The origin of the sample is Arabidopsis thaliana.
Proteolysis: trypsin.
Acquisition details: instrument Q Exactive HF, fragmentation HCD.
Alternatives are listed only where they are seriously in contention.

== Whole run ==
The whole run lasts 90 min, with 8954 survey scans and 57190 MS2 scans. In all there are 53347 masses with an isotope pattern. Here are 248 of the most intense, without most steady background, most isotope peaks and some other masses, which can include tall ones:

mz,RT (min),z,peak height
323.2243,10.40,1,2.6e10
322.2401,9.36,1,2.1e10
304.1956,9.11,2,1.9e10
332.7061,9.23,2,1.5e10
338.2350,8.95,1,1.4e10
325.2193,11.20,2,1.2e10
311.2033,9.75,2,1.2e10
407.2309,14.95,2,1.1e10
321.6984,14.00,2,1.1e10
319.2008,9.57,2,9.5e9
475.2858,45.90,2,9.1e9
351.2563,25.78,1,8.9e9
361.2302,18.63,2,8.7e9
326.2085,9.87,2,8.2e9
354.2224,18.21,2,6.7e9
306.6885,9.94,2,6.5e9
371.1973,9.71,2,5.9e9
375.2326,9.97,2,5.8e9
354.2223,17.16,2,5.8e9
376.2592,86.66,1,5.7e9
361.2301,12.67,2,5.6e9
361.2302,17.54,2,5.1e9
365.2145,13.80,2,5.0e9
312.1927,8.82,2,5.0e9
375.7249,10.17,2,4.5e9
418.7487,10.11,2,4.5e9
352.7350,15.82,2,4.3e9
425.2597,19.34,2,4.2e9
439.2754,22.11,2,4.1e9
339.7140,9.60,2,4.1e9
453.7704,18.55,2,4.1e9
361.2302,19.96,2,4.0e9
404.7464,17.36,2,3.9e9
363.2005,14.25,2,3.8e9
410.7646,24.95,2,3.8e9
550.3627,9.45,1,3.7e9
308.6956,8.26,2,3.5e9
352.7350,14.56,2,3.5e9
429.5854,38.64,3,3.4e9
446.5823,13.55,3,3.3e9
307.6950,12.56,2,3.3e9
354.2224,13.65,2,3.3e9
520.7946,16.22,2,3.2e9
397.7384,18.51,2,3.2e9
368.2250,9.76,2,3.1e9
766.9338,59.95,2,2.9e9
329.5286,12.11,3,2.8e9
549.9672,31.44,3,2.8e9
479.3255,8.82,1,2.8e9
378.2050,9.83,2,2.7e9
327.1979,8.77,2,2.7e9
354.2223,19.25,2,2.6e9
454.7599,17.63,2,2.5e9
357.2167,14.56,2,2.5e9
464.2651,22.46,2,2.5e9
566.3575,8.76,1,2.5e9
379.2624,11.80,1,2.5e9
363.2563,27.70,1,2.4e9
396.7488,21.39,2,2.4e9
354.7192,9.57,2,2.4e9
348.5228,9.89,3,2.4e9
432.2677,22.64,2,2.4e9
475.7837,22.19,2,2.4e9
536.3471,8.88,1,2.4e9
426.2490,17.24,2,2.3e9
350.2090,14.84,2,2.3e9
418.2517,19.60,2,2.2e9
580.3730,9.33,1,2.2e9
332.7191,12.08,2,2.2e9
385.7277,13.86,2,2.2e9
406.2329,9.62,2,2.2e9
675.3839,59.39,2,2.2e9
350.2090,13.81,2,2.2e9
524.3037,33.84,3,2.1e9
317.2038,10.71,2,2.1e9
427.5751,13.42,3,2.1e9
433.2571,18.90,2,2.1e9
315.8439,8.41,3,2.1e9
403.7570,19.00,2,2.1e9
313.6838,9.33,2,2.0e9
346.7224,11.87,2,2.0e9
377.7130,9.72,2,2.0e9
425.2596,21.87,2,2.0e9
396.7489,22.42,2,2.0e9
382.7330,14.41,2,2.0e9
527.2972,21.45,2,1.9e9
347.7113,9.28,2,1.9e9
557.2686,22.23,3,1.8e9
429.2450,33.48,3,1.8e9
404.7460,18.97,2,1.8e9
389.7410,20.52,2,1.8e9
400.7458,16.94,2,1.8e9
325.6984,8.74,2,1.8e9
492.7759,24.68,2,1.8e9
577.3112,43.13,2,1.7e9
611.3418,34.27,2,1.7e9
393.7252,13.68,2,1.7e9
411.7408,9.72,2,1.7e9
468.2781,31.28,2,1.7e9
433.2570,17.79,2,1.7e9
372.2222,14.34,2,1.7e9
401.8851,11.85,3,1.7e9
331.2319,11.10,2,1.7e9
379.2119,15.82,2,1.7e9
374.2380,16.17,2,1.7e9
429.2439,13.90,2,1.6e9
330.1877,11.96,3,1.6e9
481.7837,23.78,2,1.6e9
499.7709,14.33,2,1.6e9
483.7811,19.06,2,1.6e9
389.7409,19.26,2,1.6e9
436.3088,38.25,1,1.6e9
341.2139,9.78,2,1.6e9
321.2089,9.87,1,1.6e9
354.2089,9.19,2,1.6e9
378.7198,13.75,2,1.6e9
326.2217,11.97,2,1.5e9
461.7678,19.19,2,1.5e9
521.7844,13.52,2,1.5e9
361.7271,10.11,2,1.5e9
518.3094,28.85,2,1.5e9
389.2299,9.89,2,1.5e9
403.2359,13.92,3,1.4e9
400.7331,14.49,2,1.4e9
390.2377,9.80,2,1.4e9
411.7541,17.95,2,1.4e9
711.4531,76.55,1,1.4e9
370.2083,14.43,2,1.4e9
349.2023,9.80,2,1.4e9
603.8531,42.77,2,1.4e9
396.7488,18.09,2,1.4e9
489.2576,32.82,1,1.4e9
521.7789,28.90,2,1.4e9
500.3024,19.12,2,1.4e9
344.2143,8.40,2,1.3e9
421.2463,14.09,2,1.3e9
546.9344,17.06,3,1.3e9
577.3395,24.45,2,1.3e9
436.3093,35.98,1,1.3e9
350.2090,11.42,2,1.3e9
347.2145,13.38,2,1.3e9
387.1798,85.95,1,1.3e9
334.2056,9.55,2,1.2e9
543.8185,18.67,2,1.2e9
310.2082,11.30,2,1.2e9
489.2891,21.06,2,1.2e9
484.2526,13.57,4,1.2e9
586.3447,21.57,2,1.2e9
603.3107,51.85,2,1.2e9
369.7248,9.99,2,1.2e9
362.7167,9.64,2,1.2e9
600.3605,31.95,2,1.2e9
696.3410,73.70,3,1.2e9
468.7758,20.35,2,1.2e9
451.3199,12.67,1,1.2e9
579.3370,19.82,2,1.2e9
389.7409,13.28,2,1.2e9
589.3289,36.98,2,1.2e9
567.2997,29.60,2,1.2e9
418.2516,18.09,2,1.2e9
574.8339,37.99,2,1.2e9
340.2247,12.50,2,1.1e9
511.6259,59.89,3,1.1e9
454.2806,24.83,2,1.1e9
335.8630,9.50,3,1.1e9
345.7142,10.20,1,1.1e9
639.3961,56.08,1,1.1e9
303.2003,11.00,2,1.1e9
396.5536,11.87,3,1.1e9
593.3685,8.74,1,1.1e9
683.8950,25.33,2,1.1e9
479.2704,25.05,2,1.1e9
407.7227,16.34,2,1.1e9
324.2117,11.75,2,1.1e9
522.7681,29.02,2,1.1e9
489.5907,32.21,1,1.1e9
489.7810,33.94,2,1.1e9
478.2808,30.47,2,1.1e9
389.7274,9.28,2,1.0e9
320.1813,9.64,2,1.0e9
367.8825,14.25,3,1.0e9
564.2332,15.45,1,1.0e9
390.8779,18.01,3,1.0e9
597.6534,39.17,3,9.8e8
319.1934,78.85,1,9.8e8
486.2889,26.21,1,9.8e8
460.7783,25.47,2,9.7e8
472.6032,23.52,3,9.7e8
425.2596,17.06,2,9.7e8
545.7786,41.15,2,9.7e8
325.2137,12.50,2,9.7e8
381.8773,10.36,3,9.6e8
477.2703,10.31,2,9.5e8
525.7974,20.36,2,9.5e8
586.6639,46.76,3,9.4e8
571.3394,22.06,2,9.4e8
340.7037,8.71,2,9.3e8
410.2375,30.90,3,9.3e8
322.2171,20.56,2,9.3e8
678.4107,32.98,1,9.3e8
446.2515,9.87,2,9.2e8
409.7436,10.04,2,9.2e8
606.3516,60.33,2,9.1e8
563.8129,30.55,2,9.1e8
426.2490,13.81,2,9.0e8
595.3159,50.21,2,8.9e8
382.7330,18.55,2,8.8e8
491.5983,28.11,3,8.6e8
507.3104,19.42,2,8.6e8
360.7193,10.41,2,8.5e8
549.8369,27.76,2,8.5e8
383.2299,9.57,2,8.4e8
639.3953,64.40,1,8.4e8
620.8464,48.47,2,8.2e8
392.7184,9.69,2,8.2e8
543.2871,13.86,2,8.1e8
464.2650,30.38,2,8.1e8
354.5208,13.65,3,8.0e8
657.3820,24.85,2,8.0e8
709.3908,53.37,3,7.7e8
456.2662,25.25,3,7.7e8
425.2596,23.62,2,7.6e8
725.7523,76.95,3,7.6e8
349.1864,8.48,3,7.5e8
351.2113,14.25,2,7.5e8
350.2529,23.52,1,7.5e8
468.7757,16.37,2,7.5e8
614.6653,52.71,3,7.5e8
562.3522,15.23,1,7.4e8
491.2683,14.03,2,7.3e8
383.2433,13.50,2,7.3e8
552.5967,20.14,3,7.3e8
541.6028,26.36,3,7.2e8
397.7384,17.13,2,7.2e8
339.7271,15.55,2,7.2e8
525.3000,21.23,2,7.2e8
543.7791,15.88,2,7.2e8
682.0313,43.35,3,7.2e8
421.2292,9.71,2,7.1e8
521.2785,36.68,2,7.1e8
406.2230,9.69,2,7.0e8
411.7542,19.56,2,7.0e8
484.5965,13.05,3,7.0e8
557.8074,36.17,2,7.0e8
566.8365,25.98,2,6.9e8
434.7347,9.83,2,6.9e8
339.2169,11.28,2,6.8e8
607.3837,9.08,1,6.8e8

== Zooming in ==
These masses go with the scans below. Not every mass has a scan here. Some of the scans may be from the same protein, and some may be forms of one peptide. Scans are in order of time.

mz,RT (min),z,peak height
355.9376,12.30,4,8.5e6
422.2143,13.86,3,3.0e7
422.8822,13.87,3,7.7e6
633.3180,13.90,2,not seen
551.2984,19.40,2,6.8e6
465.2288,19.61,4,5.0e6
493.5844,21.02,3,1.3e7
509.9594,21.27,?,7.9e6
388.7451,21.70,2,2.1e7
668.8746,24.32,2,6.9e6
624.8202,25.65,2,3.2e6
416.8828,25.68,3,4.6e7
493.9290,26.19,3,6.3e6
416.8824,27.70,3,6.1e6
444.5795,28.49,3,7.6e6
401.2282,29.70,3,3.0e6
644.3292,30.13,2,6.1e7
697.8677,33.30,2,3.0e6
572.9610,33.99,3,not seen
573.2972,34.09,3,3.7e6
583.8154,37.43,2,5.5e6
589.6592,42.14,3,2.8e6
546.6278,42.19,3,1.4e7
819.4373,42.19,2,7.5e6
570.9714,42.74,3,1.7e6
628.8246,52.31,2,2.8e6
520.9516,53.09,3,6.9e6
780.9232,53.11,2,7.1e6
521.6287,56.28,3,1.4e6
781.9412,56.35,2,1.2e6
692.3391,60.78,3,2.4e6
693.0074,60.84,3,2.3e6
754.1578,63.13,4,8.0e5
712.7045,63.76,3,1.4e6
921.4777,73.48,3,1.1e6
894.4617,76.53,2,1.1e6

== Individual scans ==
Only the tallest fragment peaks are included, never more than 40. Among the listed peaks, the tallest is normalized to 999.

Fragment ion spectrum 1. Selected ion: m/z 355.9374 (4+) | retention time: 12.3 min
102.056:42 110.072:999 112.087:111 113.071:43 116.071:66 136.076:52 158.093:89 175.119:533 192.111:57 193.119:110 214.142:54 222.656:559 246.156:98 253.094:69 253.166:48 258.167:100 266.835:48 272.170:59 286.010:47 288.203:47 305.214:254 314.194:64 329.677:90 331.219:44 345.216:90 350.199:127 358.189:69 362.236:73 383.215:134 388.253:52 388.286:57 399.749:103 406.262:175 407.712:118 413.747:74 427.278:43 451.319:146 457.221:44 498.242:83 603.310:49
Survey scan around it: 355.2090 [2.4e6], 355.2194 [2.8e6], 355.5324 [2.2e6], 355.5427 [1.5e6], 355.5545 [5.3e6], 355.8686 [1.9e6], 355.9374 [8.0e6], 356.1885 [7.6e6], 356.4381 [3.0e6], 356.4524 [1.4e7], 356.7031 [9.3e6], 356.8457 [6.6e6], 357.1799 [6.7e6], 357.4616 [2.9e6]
Suggested sequence: (tmtpro)-THDGM(ox)DLRR
Confidence: 99%
Identified fragments: 175.119 [y1], 331.219 [y2], 222.656 [y3^2], 406.262 [b1], 329.677 [b3^2], 358.189 [b4^2], 158.093 [y1-NH3], 314.194 [y2-NH3], 427.278 [y3-NH3], 214.142 [y3-NH3^2], 253.094 [int HD], 110.072 [H immonium], 112.087 [R-NH3 immonium], 305.214 [tag ion]

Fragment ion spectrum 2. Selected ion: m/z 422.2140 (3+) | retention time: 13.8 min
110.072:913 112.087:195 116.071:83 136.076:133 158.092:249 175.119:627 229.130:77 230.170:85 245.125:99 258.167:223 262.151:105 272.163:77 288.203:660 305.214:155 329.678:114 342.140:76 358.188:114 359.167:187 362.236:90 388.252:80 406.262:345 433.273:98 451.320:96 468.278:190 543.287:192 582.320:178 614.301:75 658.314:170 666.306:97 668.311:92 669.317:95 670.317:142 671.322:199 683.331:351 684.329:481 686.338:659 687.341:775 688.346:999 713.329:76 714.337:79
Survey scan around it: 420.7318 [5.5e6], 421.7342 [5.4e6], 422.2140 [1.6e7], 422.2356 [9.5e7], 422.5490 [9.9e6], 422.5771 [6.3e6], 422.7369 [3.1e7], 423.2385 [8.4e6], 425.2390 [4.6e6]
Relative to scan 1, this peptide measures about 156.10 Da lighter. The peaks in common include scan 1's b1, b3^2, b4^2 and y1.
Suggested sequence: (tmtpro)-THDGM(ox)DLR
Confidence: 99%
Identified fragments: 175.119 [y1], 288.203 [y2], 406.262 [b1], 272.163 [b2^2], 329.678 [b3^2], 358.188 [b4^2], 158.092 [y1-NH3], 543.287 [y5-CH4SO], 658.314 [y6-CH4SO], 110.072 [H immonium], 112.087 [R-NH3 immonium], 305.214 [tag ion]

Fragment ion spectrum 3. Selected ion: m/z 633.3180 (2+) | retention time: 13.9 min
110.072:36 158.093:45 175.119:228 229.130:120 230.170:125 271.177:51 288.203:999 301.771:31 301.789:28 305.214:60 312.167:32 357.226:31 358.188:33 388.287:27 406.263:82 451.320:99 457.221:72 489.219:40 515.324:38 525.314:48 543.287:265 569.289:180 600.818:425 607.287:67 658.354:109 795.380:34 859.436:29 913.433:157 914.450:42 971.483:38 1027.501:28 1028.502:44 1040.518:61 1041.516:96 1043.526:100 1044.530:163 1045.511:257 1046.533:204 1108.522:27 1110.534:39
Suggested sequence: (tmtpro)-THDGM(ox)DLR selected as M+1
Confidence: 99%
Identified fragments: 175.119 [y1], 288.203 [y2], 607.287 [y5], 406.263 [b1], 658.354 [b3], 358.188 [b4^2], 489.219 [b6^2], 158.093 [y1-NH3], 271.177 [y2-NH3], 543.287 [y5-CH4SO], 795.380 [y7-CH4SO], 525.314 [b2-H2O], 913.433 [b6-CH4SO], 515.324 [a2], 600.818 [parent-CH4SO^2], 110.072 [H immonium], 305.214 [tag ion]

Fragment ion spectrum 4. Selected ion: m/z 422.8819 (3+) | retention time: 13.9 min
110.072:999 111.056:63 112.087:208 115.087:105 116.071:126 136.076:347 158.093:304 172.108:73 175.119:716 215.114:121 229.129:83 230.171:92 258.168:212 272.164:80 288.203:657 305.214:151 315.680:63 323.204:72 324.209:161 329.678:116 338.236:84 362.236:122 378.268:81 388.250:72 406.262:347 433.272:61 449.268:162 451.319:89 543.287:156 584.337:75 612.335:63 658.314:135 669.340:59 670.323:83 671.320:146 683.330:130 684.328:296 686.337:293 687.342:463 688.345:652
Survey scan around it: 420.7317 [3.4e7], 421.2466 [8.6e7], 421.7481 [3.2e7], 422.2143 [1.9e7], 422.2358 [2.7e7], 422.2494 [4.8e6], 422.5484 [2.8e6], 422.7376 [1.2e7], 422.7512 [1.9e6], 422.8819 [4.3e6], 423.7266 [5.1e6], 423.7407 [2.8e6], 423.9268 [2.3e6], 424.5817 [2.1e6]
Suggested sequence: (tmtpro)-THDGM(ox)DLR selected as M+2
Confidence: 98%
Identified fragments: 175.119 [y1], 288.203 [y2], 406.262 [b1], 272.164 [b2^2], 329.678 [b3^2], 158.093 [y1-NH3], 543.287 [y5-CH4SO], 658.314 [y6-CH4SO], 378.268 [a1], 110.072 [H immonium], 112.087 [R-NH3 immonium], 305.214 [tag ion]

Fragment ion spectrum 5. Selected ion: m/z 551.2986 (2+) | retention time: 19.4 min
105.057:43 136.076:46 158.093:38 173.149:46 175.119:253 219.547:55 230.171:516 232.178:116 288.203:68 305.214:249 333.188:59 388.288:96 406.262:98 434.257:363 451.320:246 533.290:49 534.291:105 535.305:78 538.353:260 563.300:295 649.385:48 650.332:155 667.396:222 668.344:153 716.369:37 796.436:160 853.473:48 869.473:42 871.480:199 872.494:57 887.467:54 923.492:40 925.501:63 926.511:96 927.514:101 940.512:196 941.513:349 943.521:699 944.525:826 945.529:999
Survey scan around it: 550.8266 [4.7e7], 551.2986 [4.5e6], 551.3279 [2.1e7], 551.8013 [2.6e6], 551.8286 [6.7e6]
Suggested sequence: (tmtpro)-TAYESAR
Confidence: 70%
Identified fragments: 175.119 [y1], 333.188 [y3], 406.262 [b1], 158.093 [y1-NH3], 136.076 [Y immonium], 305.214 [tag ion]

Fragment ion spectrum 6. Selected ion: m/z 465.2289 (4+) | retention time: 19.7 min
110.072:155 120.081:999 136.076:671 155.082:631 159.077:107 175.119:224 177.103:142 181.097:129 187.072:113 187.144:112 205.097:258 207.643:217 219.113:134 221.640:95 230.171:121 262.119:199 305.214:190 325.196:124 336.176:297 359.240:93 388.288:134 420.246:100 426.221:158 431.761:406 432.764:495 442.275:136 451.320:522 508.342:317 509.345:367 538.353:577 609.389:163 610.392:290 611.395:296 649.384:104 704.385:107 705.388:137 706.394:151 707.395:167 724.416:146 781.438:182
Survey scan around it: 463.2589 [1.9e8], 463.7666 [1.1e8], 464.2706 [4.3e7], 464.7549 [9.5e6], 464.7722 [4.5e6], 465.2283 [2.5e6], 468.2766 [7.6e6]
Suggested sequence: (tmtpro)-HNDVNFGTQDHNR
Confidence: 90%
Identified fragments: 175.119 [y1], 426.221 [y3], 442.275 [b1], 221.640 [b1^2], 336.176 [b3^2], 262.119 [y4-H2O^2], 110.072 [H immonium], 120.081 [F immonium], 305.214 [tag ion]

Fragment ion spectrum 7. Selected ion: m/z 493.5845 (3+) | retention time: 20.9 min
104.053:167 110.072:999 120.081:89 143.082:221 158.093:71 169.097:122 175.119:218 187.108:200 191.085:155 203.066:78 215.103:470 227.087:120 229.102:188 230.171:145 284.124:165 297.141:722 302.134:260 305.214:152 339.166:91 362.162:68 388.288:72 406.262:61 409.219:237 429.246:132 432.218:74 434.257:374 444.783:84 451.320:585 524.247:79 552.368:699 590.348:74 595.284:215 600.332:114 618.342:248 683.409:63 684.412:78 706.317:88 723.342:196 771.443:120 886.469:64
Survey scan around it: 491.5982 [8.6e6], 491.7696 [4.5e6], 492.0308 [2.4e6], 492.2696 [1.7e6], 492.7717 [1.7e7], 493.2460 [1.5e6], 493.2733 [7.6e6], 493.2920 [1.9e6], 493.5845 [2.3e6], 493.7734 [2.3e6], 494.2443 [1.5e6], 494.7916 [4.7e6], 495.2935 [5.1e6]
Suggested sequence: (tmtpro)-EPSHQADFSR selected as M+1
Confidence: 99%
Identified fragments: 175.119 [y1], 409.219 [y3], 524.247 [y4], 595.284 [y5], 723.342 [y6], 434.257 [b1], 618.342 [b3], 158.093 [y1-NH3], 706.317 [y6-NH3], 600.332 [b3-H2O], 406.262 [a1], 590.348 [a3], 110.072 [H immonium], 120.081 [F immonium], 305.214 [tag ion]

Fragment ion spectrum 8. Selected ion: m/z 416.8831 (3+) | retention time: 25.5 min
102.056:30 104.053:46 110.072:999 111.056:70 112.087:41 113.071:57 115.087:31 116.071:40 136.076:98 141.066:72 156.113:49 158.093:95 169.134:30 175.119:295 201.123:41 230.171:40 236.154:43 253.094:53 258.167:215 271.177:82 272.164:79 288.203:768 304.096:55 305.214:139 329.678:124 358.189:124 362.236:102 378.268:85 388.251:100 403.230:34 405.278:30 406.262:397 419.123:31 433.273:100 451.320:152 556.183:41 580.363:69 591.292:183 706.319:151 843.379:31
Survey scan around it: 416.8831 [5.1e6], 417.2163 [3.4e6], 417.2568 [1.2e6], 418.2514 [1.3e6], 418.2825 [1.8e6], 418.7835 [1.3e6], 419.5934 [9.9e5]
Compared with scan 2, the neutral mass is about 15.99 Da lighter. Recurring here: that scan's b1, b2^2, b3^2, b4^2, y1 and y2.
Suggested sequence: (tmtpro)-THDGMDLR
Confidence: 99%
Identified fragments: 175.119 [y1], 288.203 [y2], 403.230 [y3], 591.292 [y5], 706.319 [y6], 843.379 [y7], 406.262 [b1], 272.164 [b2^2], 329.678 [b3^2], 358.189 [b4^2], 158.093 [y1-NH3], 271.177 [y2-NH3], 378.268 [a1], 253.094 [int HD], 304.096 [int DGM], 419.123 [int DGMD], 104.053 [M immonium], 110.072 [H immonium], 112.087 [R-NH3 immonium], 305.214 [tag ion]

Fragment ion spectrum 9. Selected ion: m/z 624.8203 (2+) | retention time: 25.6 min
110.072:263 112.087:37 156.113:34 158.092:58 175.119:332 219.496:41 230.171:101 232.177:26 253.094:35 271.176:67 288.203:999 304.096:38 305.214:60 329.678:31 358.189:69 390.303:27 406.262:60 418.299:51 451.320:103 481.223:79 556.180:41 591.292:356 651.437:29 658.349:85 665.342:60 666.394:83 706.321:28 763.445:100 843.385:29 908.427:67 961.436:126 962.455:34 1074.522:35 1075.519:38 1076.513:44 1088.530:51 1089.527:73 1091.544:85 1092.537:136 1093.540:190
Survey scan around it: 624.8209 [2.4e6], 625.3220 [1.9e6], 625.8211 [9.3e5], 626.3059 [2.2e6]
The same neutral mass as scan 8, at another charge and at about the same time. The peaks in common include that scan's b1, b4^2, y1, y2, y5, y6 and y7.
Suggested sequence: (tmtpro)-THDGMDLR
Confidence: 99%
Identified fragments: 175.119 [y1], 288.203 [y2], 591.292 [y5], 706.321 [y6], 843.385 [y7], 406.262 [b1], 658.349 [b3], 358.189 [b4^2], 961.436 [b6], 481.223 [b6^2], 1074.522 [b7], 158.092 [y1-NH3], 271.176 [y2-NH3], 253.094 [int HD], 304.096 [int DGM], 110.072 [H immonium], 112.087 [R-NH3 immonium], 305.214 [tag ion], 1075.519 [b7+i]

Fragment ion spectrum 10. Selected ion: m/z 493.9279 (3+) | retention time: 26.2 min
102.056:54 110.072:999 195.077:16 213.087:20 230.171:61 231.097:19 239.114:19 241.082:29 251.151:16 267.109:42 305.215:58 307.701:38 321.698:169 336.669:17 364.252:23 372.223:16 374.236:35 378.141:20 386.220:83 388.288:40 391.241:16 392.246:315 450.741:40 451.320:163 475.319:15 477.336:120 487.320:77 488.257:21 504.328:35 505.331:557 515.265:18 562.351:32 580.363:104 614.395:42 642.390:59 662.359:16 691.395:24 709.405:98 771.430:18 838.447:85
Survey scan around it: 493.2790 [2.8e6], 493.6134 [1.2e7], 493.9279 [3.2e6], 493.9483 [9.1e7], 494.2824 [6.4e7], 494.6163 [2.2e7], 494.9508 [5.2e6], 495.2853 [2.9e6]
Suggested sequence: (tmtpro)-SSEEEYK(tmtpro)
Confidence: 50%
Identified fragments: 614.395 [y2], 307.701 [y2^2], 372.223 [y3^2], 102.056 [E immonium]

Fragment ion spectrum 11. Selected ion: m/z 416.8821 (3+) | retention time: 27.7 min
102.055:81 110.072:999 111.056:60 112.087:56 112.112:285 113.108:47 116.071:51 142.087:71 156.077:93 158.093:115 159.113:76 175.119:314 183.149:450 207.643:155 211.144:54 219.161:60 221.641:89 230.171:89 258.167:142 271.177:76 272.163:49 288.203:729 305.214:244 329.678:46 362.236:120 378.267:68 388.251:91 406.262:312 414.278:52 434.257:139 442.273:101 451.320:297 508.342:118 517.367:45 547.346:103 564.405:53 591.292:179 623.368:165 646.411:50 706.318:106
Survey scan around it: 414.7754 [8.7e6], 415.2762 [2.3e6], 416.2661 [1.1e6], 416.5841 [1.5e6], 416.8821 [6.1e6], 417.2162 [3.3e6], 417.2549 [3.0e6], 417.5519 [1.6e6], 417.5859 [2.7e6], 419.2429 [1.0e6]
The same neutral mass as scan 9, in a different charge state, but 2 min later. Recurring here: scan 9's b1, y1, y2, y5 and y6.
Suggested sequence: (tmtpro)-THDGMDLR
Confidence: 99%
Identified fragments: 175.119 [y1], 288.203 [y2], 591.292 [y5], 706.318 [y6], 406.262 [b1], 272.163 [b2^2], 329.678 [b3^2], 158.093 [y1-NH3], 271.177 [y2-NH3], 378.267 [a1], 110.072 [H immonium], 112.087 [R-NH3 immonium], 305.214 [tag ion]

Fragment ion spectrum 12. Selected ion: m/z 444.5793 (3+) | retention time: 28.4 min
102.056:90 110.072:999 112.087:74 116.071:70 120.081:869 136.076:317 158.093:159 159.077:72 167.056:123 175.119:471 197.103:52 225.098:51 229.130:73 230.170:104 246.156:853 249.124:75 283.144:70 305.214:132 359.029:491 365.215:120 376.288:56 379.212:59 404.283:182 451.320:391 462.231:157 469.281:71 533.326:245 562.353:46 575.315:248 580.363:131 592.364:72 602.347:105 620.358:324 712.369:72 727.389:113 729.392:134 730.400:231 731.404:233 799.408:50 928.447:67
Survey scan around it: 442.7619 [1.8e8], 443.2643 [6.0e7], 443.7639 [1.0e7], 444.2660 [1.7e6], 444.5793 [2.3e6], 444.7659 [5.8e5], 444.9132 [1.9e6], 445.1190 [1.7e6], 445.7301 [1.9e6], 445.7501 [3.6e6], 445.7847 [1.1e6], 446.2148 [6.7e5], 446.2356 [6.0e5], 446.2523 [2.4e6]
Suggested sequence: (tmtpro)-VESHLTDAR
Confidence: 99%
Identified fragments: 175.119 [y1], 246.156 [y2], 462.231 [y4], 575.315 [y5], 712.369 [y6], 799.408 [y7], 928.447 [y8], 404.283 [b1], 533.326 [b2], 620.358 [b3], 379.212 [b4^2], 158.093 [y1-NH3], 229.130 [y2-NH3], 602.347 [b3-H2O], 376.288 [a1], 592.364 [a3], 197.103 [int SH-CO], 225.098 [int SH], 102.056 [E immonium], 110.072 [H immonium], 112.087 [R-NH3 immonium], 305.214 [tag ion]

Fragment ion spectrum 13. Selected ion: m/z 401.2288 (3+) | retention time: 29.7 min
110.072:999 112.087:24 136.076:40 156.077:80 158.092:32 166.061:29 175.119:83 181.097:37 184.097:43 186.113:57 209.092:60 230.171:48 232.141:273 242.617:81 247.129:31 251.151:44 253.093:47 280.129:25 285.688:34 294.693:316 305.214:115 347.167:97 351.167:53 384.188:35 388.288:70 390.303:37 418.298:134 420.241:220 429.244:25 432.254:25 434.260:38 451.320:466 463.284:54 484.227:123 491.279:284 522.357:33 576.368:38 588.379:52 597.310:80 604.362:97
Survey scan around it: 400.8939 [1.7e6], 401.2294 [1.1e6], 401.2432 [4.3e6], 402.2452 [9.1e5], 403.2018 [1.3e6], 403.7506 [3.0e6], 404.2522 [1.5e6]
Suggested sequence: (tmtpro)-DAILHDGR selected as M+1
Confidence: 99%
Identified fragments: 175.119 [y1], 232.141 [y2], 347.167 [y3], 484.227 [y4], 242.617 [y4^2], 597.310 [y5], 420.241 [b1], 491.279 [b2], 604.362 [b3], 158.092 [y1-NH3], 463.284 [a2], 576.368 [a3], 251.151 [int LH], 253.093 [int HD], 110.072 [H immonium], 112.087 [R-NH3 immonium], 305.214 [tag ion]

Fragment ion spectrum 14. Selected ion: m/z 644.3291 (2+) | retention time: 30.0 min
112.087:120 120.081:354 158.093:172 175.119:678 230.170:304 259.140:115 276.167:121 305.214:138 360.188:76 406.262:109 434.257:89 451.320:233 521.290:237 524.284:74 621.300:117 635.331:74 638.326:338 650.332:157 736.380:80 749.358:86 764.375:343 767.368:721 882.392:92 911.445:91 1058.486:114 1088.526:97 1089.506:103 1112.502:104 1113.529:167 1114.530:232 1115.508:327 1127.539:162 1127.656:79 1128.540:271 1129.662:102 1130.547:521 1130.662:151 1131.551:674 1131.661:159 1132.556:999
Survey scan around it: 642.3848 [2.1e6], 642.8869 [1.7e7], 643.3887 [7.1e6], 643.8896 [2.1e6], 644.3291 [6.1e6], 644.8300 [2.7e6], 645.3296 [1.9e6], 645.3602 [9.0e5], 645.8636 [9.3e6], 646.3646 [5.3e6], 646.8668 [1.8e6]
Suggested sequence: (tmtpro)-TDENFTTR
Confidence: 99%
Identified fragments: 175.119 [y1], 276.167 [y2], 524.284 [y4], 638.326 [y5], 767.368 [y6], 882.392 [y7], 406.262 [b1], 521.290 [b2], 650.332 [b3], 764.375 [b4], 911.445 [b5], 1113.529 [b7], 158.093 [y1-NH3], 259.140 [y2-NH3], 360.188 [y3-NH3], 621.300 [y5-NH3], 749.358 [y6-H2O], 736.380 [a4], 112.087 [R-NH3 immonium], 120.081 [F immonium], 305.214 [tag ion]

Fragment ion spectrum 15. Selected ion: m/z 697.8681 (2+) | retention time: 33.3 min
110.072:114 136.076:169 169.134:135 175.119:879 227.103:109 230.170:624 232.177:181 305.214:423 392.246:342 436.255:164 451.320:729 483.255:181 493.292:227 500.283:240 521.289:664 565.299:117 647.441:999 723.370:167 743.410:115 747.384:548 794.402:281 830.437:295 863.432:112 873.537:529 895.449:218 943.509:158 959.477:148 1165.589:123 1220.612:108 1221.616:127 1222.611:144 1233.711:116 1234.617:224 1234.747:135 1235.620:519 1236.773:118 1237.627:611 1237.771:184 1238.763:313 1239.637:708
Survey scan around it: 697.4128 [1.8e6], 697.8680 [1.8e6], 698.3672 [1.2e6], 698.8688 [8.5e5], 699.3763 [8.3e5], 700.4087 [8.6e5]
Suggested sequence: (tmtpro)-MESAATPVER
Confidence: 99%
Identified fragments: 175.119 [y1], 500.283 [y4], 743.410 [y7], 830.437 [y8], 959.477 [y9], 436.255 [b1], 565.299 [b2], 723.370 [b4], 794.402 [b5], 895.449 [b6], 1220.612 [b9], 483.255 [y4-NH3], 305.214 [tag ion], 1221.616 [b9+i], 1222.611 [b9+2i]
Probable second peptide in the scan: (tmtpro)-SEPEPVK(tmtpro) (2+, m/z 697.41): 451.320 [y1], 521.289 [b2], 647.441 [y3], 747.384 [b4], 873.537 [y5], 943.509 [b6]

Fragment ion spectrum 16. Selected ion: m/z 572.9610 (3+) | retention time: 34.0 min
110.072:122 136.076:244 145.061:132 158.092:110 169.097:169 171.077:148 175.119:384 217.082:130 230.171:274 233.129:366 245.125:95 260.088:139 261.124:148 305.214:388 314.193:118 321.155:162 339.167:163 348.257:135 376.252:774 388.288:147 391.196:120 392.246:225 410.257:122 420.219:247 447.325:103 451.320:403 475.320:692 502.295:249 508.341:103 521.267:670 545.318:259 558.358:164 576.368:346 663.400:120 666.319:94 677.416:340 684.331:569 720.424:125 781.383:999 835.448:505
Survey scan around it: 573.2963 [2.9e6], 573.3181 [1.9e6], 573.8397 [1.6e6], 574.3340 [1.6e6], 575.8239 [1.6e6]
Suggested sequence: (tmtpro)-AVTSGDTPYTSASR
Confidence: 99%
Identified fragments: 175.119 [y1], 420.219 [y4], 521.267 [y5], 684.331 [y6], 781.383 [y7], 391.196 [y7^2], 376.252 [b1], 475.320 [b2], 576.368 [b3], 663.400 [b4], 720.424 [b5], 835.448 [b6], 158.092 [y1-NH3], 245.125 [y2-NH3], 666.319 [y6-H2O], 558.358 [b3-H2O], 348.257 [a1], 447.325 [a2], 145.061 [int SG], 217.082 [int DT], 233.129 [int PY-CO], 260.088 [int SGD], 261.124 [int PY], 136.076 [Y immonium], 305.214 [tag ion]

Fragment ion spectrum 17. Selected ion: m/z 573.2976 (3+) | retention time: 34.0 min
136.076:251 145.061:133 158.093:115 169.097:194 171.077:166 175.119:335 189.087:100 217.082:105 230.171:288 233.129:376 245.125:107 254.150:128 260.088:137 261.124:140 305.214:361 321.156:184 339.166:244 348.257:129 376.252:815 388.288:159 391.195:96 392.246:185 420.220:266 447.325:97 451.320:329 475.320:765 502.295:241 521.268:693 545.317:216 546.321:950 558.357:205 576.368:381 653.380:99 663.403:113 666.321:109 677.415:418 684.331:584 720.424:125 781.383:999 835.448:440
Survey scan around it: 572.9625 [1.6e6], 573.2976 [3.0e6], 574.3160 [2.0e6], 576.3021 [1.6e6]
Suggested sequence: (tmtpro)-AVTSGDTPYTSASR selected as M+1
Confidence: 99%
Identified fragments: 175.119 [y1], 420.220 [y4], 521.268 [y5], 684.331 [y6], 781.383 [y7], 391.195 [y7^2], 376.252 [b1], 475.320 [b2], 576.368 [b3], 663.403 [b4], 720.424 [b5], 835.448 [b6], 158.093 [y1-NH3], 245.125 [y2-NH3], 666.321 [y6-H2O], 558.357 [b3-H2O], 348.257 [a1], 447.325 [a2], 145.061 [int SG], 171.077 [int TS-H2O], 189.087 [int TS], 217.082 [int DT], 233.129 [int PY-CO], 260.088 [int SGD], 261.124 [int PY], 136.076 [Y immonium], 305.214 [tag ion]

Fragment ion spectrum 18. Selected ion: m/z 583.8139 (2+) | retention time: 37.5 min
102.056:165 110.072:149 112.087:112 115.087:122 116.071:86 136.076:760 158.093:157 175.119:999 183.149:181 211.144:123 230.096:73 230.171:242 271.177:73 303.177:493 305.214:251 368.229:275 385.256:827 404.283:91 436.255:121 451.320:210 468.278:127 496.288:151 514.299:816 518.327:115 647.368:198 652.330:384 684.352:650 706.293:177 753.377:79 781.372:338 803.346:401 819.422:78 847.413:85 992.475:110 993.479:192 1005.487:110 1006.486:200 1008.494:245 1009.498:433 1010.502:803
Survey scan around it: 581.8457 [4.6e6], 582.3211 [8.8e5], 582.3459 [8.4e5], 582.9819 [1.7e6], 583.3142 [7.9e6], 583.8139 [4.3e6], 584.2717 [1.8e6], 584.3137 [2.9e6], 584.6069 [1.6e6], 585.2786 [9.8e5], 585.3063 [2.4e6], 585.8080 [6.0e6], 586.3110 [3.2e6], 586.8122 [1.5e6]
Suggested sequence: (tmtpro)-MTDEPIR selected as M+1
Confidence: 95%
Identified fragments: 175.119 [y1], 385.256 [y3], 514.299 [y4], 436.255 [b1], 652.330 [b3], 781.372 [b4], 158.093 [y1-NH3], 271.177 [y2-NH3], 368.229 [y3-NH3], 496.288 [y4-H2O], 753.377 [a4], 102.056 [E immonium], 112.087 [R-NH3 immonium], 305.214 [tag ion]

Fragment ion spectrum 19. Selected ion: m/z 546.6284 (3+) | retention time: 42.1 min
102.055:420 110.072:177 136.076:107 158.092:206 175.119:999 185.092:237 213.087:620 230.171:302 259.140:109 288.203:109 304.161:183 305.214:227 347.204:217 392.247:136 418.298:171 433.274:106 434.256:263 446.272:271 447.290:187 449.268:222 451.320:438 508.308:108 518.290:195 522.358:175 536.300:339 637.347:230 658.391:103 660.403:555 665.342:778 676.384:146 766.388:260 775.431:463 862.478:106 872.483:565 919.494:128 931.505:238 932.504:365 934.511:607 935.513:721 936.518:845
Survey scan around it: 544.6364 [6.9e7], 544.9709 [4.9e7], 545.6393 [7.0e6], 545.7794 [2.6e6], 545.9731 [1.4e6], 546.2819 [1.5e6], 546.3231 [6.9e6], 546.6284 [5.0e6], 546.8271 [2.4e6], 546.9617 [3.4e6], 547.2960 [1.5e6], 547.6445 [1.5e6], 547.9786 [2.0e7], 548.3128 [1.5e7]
Suggested sequence: (tmtpro)-SGSETPDLTVATR
Confidence: 99%
Identified fragments: 175.119 [y1], 347.204 [y3], 446.272 [y4], 660.403 [y6], 775.431 [y7], 872.483 [y8], 392.247 [b1], 449.268 [b2], 536.300 [b3], 665.342 [b4], 766.388 [b5], 158.092 [y1-NH3], 259.140 [y2-NH3], 518.290 [b3-H2O], 508.308 [a3], 637.347 [a4], 185.092 [int PD-CO], 213.087 [int PD], 102.055 [E immonium], 305.214 [tag ion]

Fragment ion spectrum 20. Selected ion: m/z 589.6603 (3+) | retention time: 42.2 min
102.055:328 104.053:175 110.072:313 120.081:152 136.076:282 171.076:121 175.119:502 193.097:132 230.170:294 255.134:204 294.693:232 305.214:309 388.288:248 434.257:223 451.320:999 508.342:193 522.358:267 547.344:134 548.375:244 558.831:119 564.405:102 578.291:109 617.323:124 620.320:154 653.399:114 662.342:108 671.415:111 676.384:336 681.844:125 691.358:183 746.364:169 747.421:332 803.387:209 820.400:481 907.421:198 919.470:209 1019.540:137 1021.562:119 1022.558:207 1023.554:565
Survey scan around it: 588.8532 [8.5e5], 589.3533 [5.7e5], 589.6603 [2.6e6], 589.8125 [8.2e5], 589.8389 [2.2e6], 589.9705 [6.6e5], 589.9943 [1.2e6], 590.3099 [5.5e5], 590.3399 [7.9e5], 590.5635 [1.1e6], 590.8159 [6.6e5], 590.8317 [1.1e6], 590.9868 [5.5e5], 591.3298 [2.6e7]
Suggested sequence: (tmtpro)-EGEAEVLM(ox)HK(tmtpro)
Confidence: 99%
Identified fragments: 451.320 [y1], 294.693 [y2^2], 434.257 [b1], 620.320 [b3], 691.358 [b4], 820.400 [b5], 919.470 [b6], 671.415 [y3-CH4SO], 102.055 [E immonium], 104.053 [M immonium], 110.072 [H immonium], 305.214 [tag ion]
Probable second peptide in the scan: (tmtpro)-EIEAIGGNTSASASR (3+, m/z 589.65): 175.119 [y1], 547.344 [b2], 578.291 [y6], 676.384 [b3], 747.421 [b4], 907.421 [y10]

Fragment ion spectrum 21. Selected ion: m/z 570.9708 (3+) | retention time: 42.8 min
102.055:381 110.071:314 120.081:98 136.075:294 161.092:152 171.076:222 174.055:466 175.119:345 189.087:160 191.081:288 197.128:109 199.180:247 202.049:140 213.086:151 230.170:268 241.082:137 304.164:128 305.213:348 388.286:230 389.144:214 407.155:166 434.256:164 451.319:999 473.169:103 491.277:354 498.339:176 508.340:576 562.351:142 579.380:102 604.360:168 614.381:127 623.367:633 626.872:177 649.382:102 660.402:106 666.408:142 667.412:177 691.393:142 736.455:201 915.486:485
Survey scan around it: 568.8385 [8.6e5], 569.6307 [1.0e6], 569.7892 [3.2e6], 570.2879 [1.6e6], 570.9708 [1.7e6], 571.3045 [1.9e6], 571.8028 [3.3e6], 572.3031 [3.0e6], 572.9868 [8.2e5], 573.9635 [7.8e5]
Suggested sequence: (tmtpro)-ASGSETPDLTVATR selected as M+2
Confidence: 40%
Identified fragments: 175.119 [y1], 660.402 [y6], 102.055 [E immonium], 305.213 [tag ion]

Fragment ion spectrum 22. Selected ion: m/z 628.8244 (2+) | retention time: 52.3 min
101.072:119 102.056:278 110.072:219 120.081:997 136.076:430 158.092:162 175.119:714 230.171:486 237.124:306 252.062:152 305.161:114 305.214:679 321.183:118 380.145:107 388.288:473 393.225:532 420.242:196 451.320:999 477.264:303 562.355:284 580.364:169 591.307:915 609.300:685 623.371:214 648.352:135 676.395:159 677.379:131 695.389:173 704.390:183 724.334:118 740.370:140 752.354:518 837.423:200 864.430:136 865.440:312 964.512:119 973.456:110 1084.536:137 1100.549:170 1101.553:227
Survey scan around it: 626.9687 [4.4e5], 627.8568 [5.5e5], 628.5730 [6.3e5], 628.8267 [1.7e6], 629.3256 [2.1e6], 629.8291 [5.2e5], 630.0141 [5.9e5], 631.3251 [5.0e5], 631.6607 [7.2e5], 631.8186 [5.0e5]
Suggested sequence: (tmtpro)-DLN(deam)TDAFR
Confidence: 99%
Identified fragments: 175.119 [y1], 393.225 [y3], 609.300 [y5], 724.334 [y6], 420.242 [b1], 648.352 [b3], 864.430 [b5], 158.092 [y1-NH3], 305.161 [y2-NH3], 120.081 [F immonium], 305.214 [tag ion]

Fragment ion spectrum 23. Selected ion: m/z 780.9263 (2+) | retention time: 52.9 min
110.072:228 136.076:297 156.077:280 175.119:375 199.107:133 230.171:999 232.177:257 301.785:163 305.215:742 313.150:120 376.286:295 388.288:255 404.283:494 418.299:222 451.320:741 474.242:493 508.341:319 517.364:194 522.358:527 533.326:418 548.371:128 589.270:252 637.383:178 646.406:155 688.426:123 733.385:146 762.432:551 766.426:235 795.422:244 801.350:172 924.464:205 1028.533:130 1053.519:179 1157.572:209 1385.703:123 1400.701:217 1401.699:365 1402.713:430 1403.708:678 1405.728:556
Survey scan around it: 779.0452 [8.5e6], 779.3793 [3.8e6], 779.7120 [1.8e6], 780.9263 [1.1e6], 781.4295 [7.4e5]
Suggested sequence: (tmtpro)-VEFDEEGK(tmtpro)
Confidence: 99%
Identified fragments: 451.320 [y1], 508.341 [y2], 637.383 [y3], 766.426 [y4], 1157.572 [y7], 404.283 [b1], 533.326 [b2], 795.422 [b4], 924.464 [b5], 376.286 [a1], 305.215 [tag ion]

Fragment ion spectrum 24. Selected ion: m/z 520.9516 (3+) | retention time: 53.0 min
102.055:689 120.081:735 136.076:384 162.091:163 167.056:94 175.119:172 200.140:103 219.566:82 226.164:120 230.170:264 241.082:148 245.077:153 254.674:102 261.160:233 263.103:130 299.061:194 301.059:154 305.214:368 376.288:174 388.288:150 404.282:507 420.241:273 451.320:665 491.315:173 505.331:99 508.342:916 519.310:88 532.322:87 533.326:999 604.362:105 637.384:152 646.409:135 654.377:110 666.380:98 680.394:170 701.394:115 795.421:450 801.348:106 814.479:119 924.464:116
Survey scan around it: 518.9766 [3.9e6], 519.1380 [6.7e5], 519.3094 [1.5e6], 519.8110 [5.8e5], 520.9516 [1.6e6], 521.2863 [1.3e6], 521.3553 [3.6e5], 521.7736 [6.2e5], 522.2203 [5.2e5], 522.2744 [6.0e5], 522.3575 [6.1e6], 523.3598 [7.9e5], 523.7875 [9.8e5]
The same neutral mass as scan 23, in a different charge state and at about the same time. Shared peaks include that scan's b1, b2, b4, b5, y1, y2 and y3.
Suggested sequence: (tmtpro)-VEFDEEGK(tmtpro)
Confidence: 99%
Identified fragments: 451.320 [y1], 226.164 [y1^2], 508.342 [y2], 254.674 [y2^2], 637.384 [y3], 404.282 [b1], 533.326 [b2], 680.394 [b3], 795.421 [b4], 924.464 [b5], 491.315 [y2-NH3], 376.288 [a1], 505.331 [a2], 245.077 [int DE], 263.103 [int FD], 102.055 [E immonium], 120.081 [F immonium], 305.214 [tag ion]

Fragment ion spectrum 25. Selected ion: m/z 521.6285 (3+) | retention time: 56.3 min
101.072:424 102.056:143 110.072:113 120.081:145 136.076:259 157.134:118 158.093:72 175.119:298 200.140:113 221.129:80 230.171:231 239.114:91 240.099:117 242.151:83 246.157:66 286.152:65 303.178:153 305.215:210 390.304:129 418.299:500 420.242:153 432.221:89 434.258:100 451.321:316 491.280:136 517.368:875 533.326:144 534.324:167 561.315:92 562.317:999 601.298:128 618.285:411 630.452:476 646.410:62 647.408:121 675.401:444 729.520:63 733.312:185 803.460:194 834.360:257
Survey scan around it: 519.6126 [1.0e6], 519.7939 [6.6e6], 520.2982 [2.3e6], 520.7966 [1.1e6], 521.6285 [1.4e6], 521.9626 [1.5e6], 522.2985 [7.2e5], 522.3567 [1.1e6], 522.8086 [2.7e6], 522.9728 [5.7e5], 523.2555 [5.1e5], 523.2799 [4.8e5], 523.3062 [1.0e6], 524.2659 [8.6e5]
Suggested sequence: (tmtpro)-IVIVTDGEEQR
Confidence: 99%
Identified fragments: 175.119 [y1], 303.178 [y2], 432.221 [y3], 618.285 [y5], 733.312 [y6], 834.360 [y7], 418.299 [b1], 517.368 [b2], 630.452 [b3], 729.520 [b4], 158.093 [y1-NH3], 286.152 [y2-NH3], 390.304 [a1], 101.072 [Q immonium], 102.056 [E immonium], 305.215 [tag ion]

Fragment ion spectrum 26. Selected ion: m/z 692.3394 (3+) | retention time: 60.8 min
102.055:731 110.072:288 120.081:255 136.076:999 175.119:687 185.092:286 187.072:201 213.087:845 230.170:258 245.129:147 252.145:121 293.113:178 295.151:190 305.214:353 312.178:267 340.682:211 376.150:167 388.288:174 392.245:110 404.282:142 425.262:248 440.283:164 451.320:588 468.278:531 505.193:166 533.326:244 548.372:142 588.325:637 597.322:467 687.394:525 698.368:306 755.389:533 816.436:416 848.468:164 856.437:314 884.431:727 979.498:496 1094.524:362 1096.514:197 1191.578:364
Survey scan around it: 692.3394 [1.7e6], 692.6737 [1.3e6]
Suggested sequence: (tmtpro)-YETGEPDYEVYLHR
Confidence: 99%
Identified fragments: 175.119 [y1], 312.178 [y2], 425.262 [y3], 588.325 [y4], 687.394 [y5], 816.436 [y6], 979.498 [y7], 1094.524 [y8], 1191.578 [y9], 468.278 [b1], 597.322 [b2], 698.368 [b3], 755.389 [b4], 884.431 [b5], 1096.514 [b7], 295.151 [y2-NH3], 440.283 [a1], 856.437 [a5], 185.092 [int PD-CO], 187.072 [int GE], 213.087 [int PD], 293.113 [int YE], 376.150 [int PDY], 505.193 [int EPDY], 102.055 [E immonium], 110.072 [H immonium], 136.076 [Y immonium], 305.214 [tag ion]

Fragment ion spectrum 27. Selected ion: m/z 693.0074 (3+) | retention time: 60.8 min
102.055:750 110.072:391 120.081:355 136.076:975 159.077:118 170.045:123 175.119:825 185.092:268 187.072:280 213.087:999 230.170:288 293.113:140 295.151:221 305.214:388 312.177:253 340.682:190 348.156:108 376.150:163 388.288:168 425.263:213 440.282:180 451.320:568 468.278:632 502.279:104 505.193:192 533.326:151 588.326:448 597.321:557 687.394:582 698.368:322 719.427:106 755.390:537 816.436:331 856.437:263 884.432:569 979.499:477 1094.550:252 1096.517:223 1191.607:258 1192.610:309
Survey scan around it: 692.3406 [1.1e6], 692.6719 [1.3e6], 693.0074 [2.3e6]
Suggested sequence: (tmtpro)-YETGEPDYEVYLHR selected as M+2
Confidence: 99%
Identified fragments: 175.119 [y1], 312.177 [y2], 425.263 [y3], 588.326 [y4], 687.394 [y5], 816.436 [y6], 979.499 [y7], 468.278 [b1], 597.321 [b2], 698.368 [b3], 755.390 [b4], 884.432 [b5], 1096.517 [b7], 295.151 [y2-NH3], 440.282 [a1], 856.437 [a5], 159.077 [int TG], 185.092 [int PD-CO], 187.072 [int GE], 213.087 [int PD], 293.113 [int YE], 376.150 [int PDY], 505.193 [int EPDY], 102.055 [E immonium], 110.072 [H immonium], 136.076 [Y immonium], 305.214 [tag ion]

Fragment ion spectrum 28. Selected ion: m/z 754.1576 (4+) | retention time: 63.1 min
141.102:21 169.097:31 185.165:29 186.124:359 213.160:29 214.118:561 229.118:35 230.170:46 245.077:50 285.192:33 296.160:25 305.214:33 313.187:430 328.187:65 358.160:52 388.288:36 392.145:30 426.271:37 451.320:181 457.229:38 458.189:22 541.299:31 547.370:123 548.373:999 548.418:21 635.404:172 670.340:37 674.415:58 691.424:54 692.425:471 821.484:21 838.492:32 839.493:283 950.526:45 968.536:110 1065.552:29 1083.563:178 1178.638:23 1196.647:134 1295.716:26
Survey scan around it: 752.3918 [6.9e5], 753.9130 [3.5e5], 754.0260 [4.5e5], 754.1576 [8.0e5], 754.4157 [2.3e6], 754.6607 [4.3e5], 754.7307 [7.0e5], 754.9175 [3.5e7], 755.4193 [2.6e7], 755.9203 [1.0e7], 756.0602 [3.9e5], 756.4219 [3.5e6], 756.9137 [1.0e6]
Suggested sequence: (tmtpro)-EEEK(tmtpro)PDSILEEPEDSNIK(tmtpro)
Confidence: 60%
Identified fragments: 451.320 [y1], 547.370 [y2-NH3], 305.214 [tag ion]

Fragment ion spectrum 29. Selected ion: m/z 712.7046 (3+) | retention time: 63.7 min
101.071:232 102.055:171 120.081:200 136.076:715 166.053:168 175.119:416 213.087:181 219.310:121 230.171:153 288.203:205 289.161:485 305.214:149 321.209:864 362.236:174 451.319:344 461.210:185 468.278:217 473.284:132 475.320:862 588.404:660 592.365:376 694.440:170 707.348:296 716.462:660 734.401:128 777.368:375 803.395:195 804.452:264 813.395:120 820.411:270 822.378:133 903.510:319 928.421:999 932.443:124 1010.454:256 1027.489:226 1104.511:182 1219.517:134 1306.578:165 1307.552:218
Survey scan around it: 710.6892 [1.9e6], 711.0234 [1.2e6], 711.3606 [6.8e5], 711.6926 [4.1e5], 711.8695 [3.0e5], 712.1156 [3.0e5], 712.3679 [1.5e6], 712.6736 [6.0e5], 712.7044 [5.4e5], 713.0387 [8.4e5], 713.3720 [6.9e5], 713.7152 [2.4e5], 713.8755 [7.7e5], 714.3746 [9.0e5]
Suggested sequence: (tmtpro)-GLLQISN(deam)GDESNENIAR selected as M+1
Confidence: 90%
Identified fragments: 175.119 [y1], 473.284 [y4], 803.395 [y7], 932.443 [y8], 1219.517 [y11], 362.236 [b1], 475.320 [b2], 588.404 [b3], 716.462 [b4], 822.378 [y15-NH3^2], 101.071 [Q immonium], 102.055 [E immonium], 305.214 [tag ion]

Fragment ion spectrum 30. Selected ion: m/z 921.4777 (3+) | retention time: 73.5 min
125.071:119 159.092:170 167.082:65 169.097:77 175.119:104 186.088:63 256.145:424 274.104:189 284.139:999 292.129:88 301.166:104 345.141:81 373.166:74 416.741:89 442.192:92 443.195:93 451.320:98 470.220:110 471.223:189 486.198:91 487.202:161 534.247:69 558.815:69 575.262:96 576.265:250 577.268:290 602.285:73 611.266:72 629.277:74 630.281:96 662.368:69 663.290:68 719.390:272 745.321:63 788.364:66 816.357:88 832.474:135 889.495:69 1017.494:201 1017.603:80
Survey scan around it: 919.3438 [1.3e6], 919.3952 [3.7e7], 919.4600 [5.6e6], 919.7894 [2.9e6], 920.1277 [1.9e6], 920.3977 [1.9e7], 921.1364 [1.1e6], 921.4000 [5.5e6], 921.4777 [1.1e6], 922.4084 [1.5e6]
Suggested sequence: (tmtpro)-EVEGIGQVVALDNDPASVEAC(cam)QR selected as M+2
Confidence: 85%
Identified fragments: 175.119 [y1], 534.247 [y4], 663.290 [y5], 662.368 [b3], 719.390 [b4], 832.474 [b5], 889.495 [b6], 373.166 [y6-NH3^2]

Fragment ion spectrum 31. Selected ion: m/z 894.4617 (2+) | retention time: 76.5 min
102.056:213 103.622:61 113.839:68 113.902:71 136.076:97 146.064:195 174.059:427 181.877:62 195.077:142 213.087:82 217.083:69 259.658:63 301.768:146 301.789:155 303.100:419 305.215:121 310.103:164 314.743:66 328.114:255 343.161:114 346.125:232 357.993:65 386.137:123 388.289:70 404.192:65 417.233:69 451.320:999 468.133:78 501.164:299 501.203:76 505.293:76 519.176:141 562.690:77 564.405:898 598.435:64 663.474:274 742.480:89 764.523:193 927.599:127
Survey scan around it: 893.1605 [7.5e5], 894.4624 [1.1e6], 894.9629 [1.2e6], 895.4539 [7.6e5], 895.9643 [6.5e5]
Suggested sequence: (ac)-METDLNDYTVIK(tmtpro)
Confidence: 90%
Identified fragments: 451.320 [y1], 564.405 [y2], 663.474 [y3], 764.523 [y4], 174.059 [b1], 303.100 [b2], 519.176 [b4], 386.137 [b3-H2O], 501.164 [b4-H2O], 146.064 [a1], 217.083 [int TD], 328.114 [int ETD-H2O], 343.161 [int DLN], 346.125 [int ETD], 102.056 [E immonium], 136.076 [Y immonium], 305.215 [tag ion]

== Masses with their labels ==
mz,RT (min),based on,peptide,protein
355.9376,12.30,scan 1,(tmtpro)-THDGM(ox)DLRR,GDI1
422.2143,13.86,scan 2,(tmtpro)-THDGM(ox)DLR,GDI1
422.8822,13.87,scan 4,(tmtpro)-THDGM(ox)DLR selected as M+2,GDI1
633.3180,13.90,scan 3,(tmtpro)-THDGM(ox)DLR selected as M+1,GDI1
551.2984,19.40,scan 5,(tmtpro)-TAYESAR (uncertain),"At5g15810, if the peptide is right"
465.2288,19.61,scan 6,(tmtpro)-HNDVNFGTQDHNR,BGLU18
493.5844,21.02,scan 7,(tmtpro)-EPSHQADFSR selected as M+1,At5g15810
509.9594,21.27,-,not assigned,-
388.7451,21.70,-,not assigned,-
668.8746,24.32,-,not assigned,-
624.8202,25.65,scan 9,(tmtpro)-THDGMDLR,GDI1
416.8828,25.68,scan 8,(tmtpro)-THDGMDLR,GDI1
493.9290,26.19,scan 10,(tmtpro)-SSEEEYK(tmtpro) (uncertain),"a variant or close relative of RH38, if the peptide is right"
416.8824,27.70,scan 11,(tmtpro)-THDGMDLR,GDI1
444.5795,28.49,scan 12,(tmtpro)-VESHLTDAR,At5g15810
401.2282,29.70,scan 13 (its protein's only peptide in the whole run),(tmtpro)-DAILHDGR selected as M+1,FKGP (rests on one peptide)
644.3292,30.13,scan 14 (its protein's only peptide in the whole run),(tmtpro)-TDENFTTR,ycf4 (rests on one peptide)
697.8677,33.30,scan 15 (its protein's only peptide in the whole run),(tmtpro)-MESAATPVER,AGD5 (rests on one peptide)
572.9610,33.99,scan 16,(tmtpro)-AVTSGDTPYTSASR,RH38
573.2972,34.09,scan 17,(tmtpro)-AVTSGDTPYTSASR selected as M+1,RH38
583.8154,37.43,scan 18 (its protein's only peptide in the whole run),(tmtpro)-MTDEPIR selected as M+1,signal peptidase I (A0A7G2EM90) (rests on one peptide)
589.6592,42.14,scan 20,(tmtpro)-EGEAEVLM(ox)HK(tmtpro),At5g15810
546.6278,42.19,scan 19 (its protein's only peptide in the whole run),(tmtpro)-SGSETPDLTVATR,CYP74A (rests on one peptide)
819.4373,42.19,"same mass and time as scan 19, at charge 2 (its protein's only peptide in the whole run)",(tmtpro)-SGSETPDLTVATR,CYP74A (rests on one peptide)
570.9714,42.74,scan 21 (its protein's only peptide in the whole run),(tmtpro)-ASGSETPDLTVATR selected as M+2 (only a guess),"CYP74A, if the peptide is right (rests on one peptide)"
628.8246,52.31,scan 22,(tmtpro)-DLN(deam)TDAFR,BGLU18
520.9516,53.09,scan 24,(tmtpro)-VEFDEEGK(tmtpro),GDI1
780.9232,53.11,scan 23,(tmtpro)-VEFDEEGK(tmtpro),GDI1
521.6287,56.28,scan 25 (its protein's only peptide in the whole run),(tmtpro)-IVIVTDGEEQR,aspartate-semialdehyde dehydrogenase (Q9LQU9) (rests on one peptide)
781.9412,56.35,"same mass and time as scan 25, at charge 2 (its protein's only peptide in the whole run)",(tmtpro)-IVIVTDGEEQR,aspartate-semialdehyde dehydrogenase (Q9LQU9) (rests on one peptide)
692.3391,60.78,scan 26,(tmtpro)-YETGEPDYEVYLHR,RH38
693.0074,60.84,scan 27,(tmtpro)-YETGEPDYEVYLHR selected as M+2,RH38
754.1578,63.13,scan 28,(tmtpro)-EEEK(tmtpro)PDSILEEPEDSNIK(tmtpro) (uncertain),"RH38, if the peptide is right"
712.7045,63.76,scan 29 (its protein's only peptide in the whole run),(tmtpro)-GLLQISN(deam)GDESNENIAR selected as M+1,FKGP (rests on one peptide)
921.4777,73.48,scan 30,(tmtpro)-EVEGIGQVVALDNDPASVEAC(cam)QR selected as M+2,At5g15810
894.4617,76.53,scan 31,(ac)-METDLNDYTVIK(tmtpro),At5g15810 (or a close relative)

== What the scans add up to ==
- Scans 1, 2, 3, 4, 8, 9, 11, 23 and 24: 3 peptides of Guanosine nucleotide diphosphate dissociation inhibitor 1 (GDI1, Q96254). These scans cover residues 156-164 and 258-265 of its 445 residues.
- Scans 6 and 22: 2 peptides of Beta-D-glucopyranosyl abscisate beta-glucosidase (BGLU18, Q9SE50). These scans cover residues 108-115 and 433-445 of its 528 residues.
- Scans 7, 12, 20, 30 and 31: 5 peptides of tRNA (guanine(26)-N(2))-dimethyltransferase 1 (At5g15810, Q9LFU5). These scans cover residues 1-22, 141-163, 176-184 and 490-499 of its 593 residues. 1 of the peptides could also come from a close relative. Scan 5 may belong here too.
- Scans 13 and 29: 2 peptides of Bifunctional fucokinase/GDP-fucose pyrophosphorylase (FKGP, Q9LNJ9). These scans cover residues 261-268 and 844-860 of its 1055 residues.
- Scans 16, 17, 26 and 27: 2 peptides of DEAD-box ATP-dependent RNA helicase 38 (RH38, Q93ZG7). These scans cover residues 79-92 and 421-434 of its 496 residues. Scans 10 and 28 may belong here too.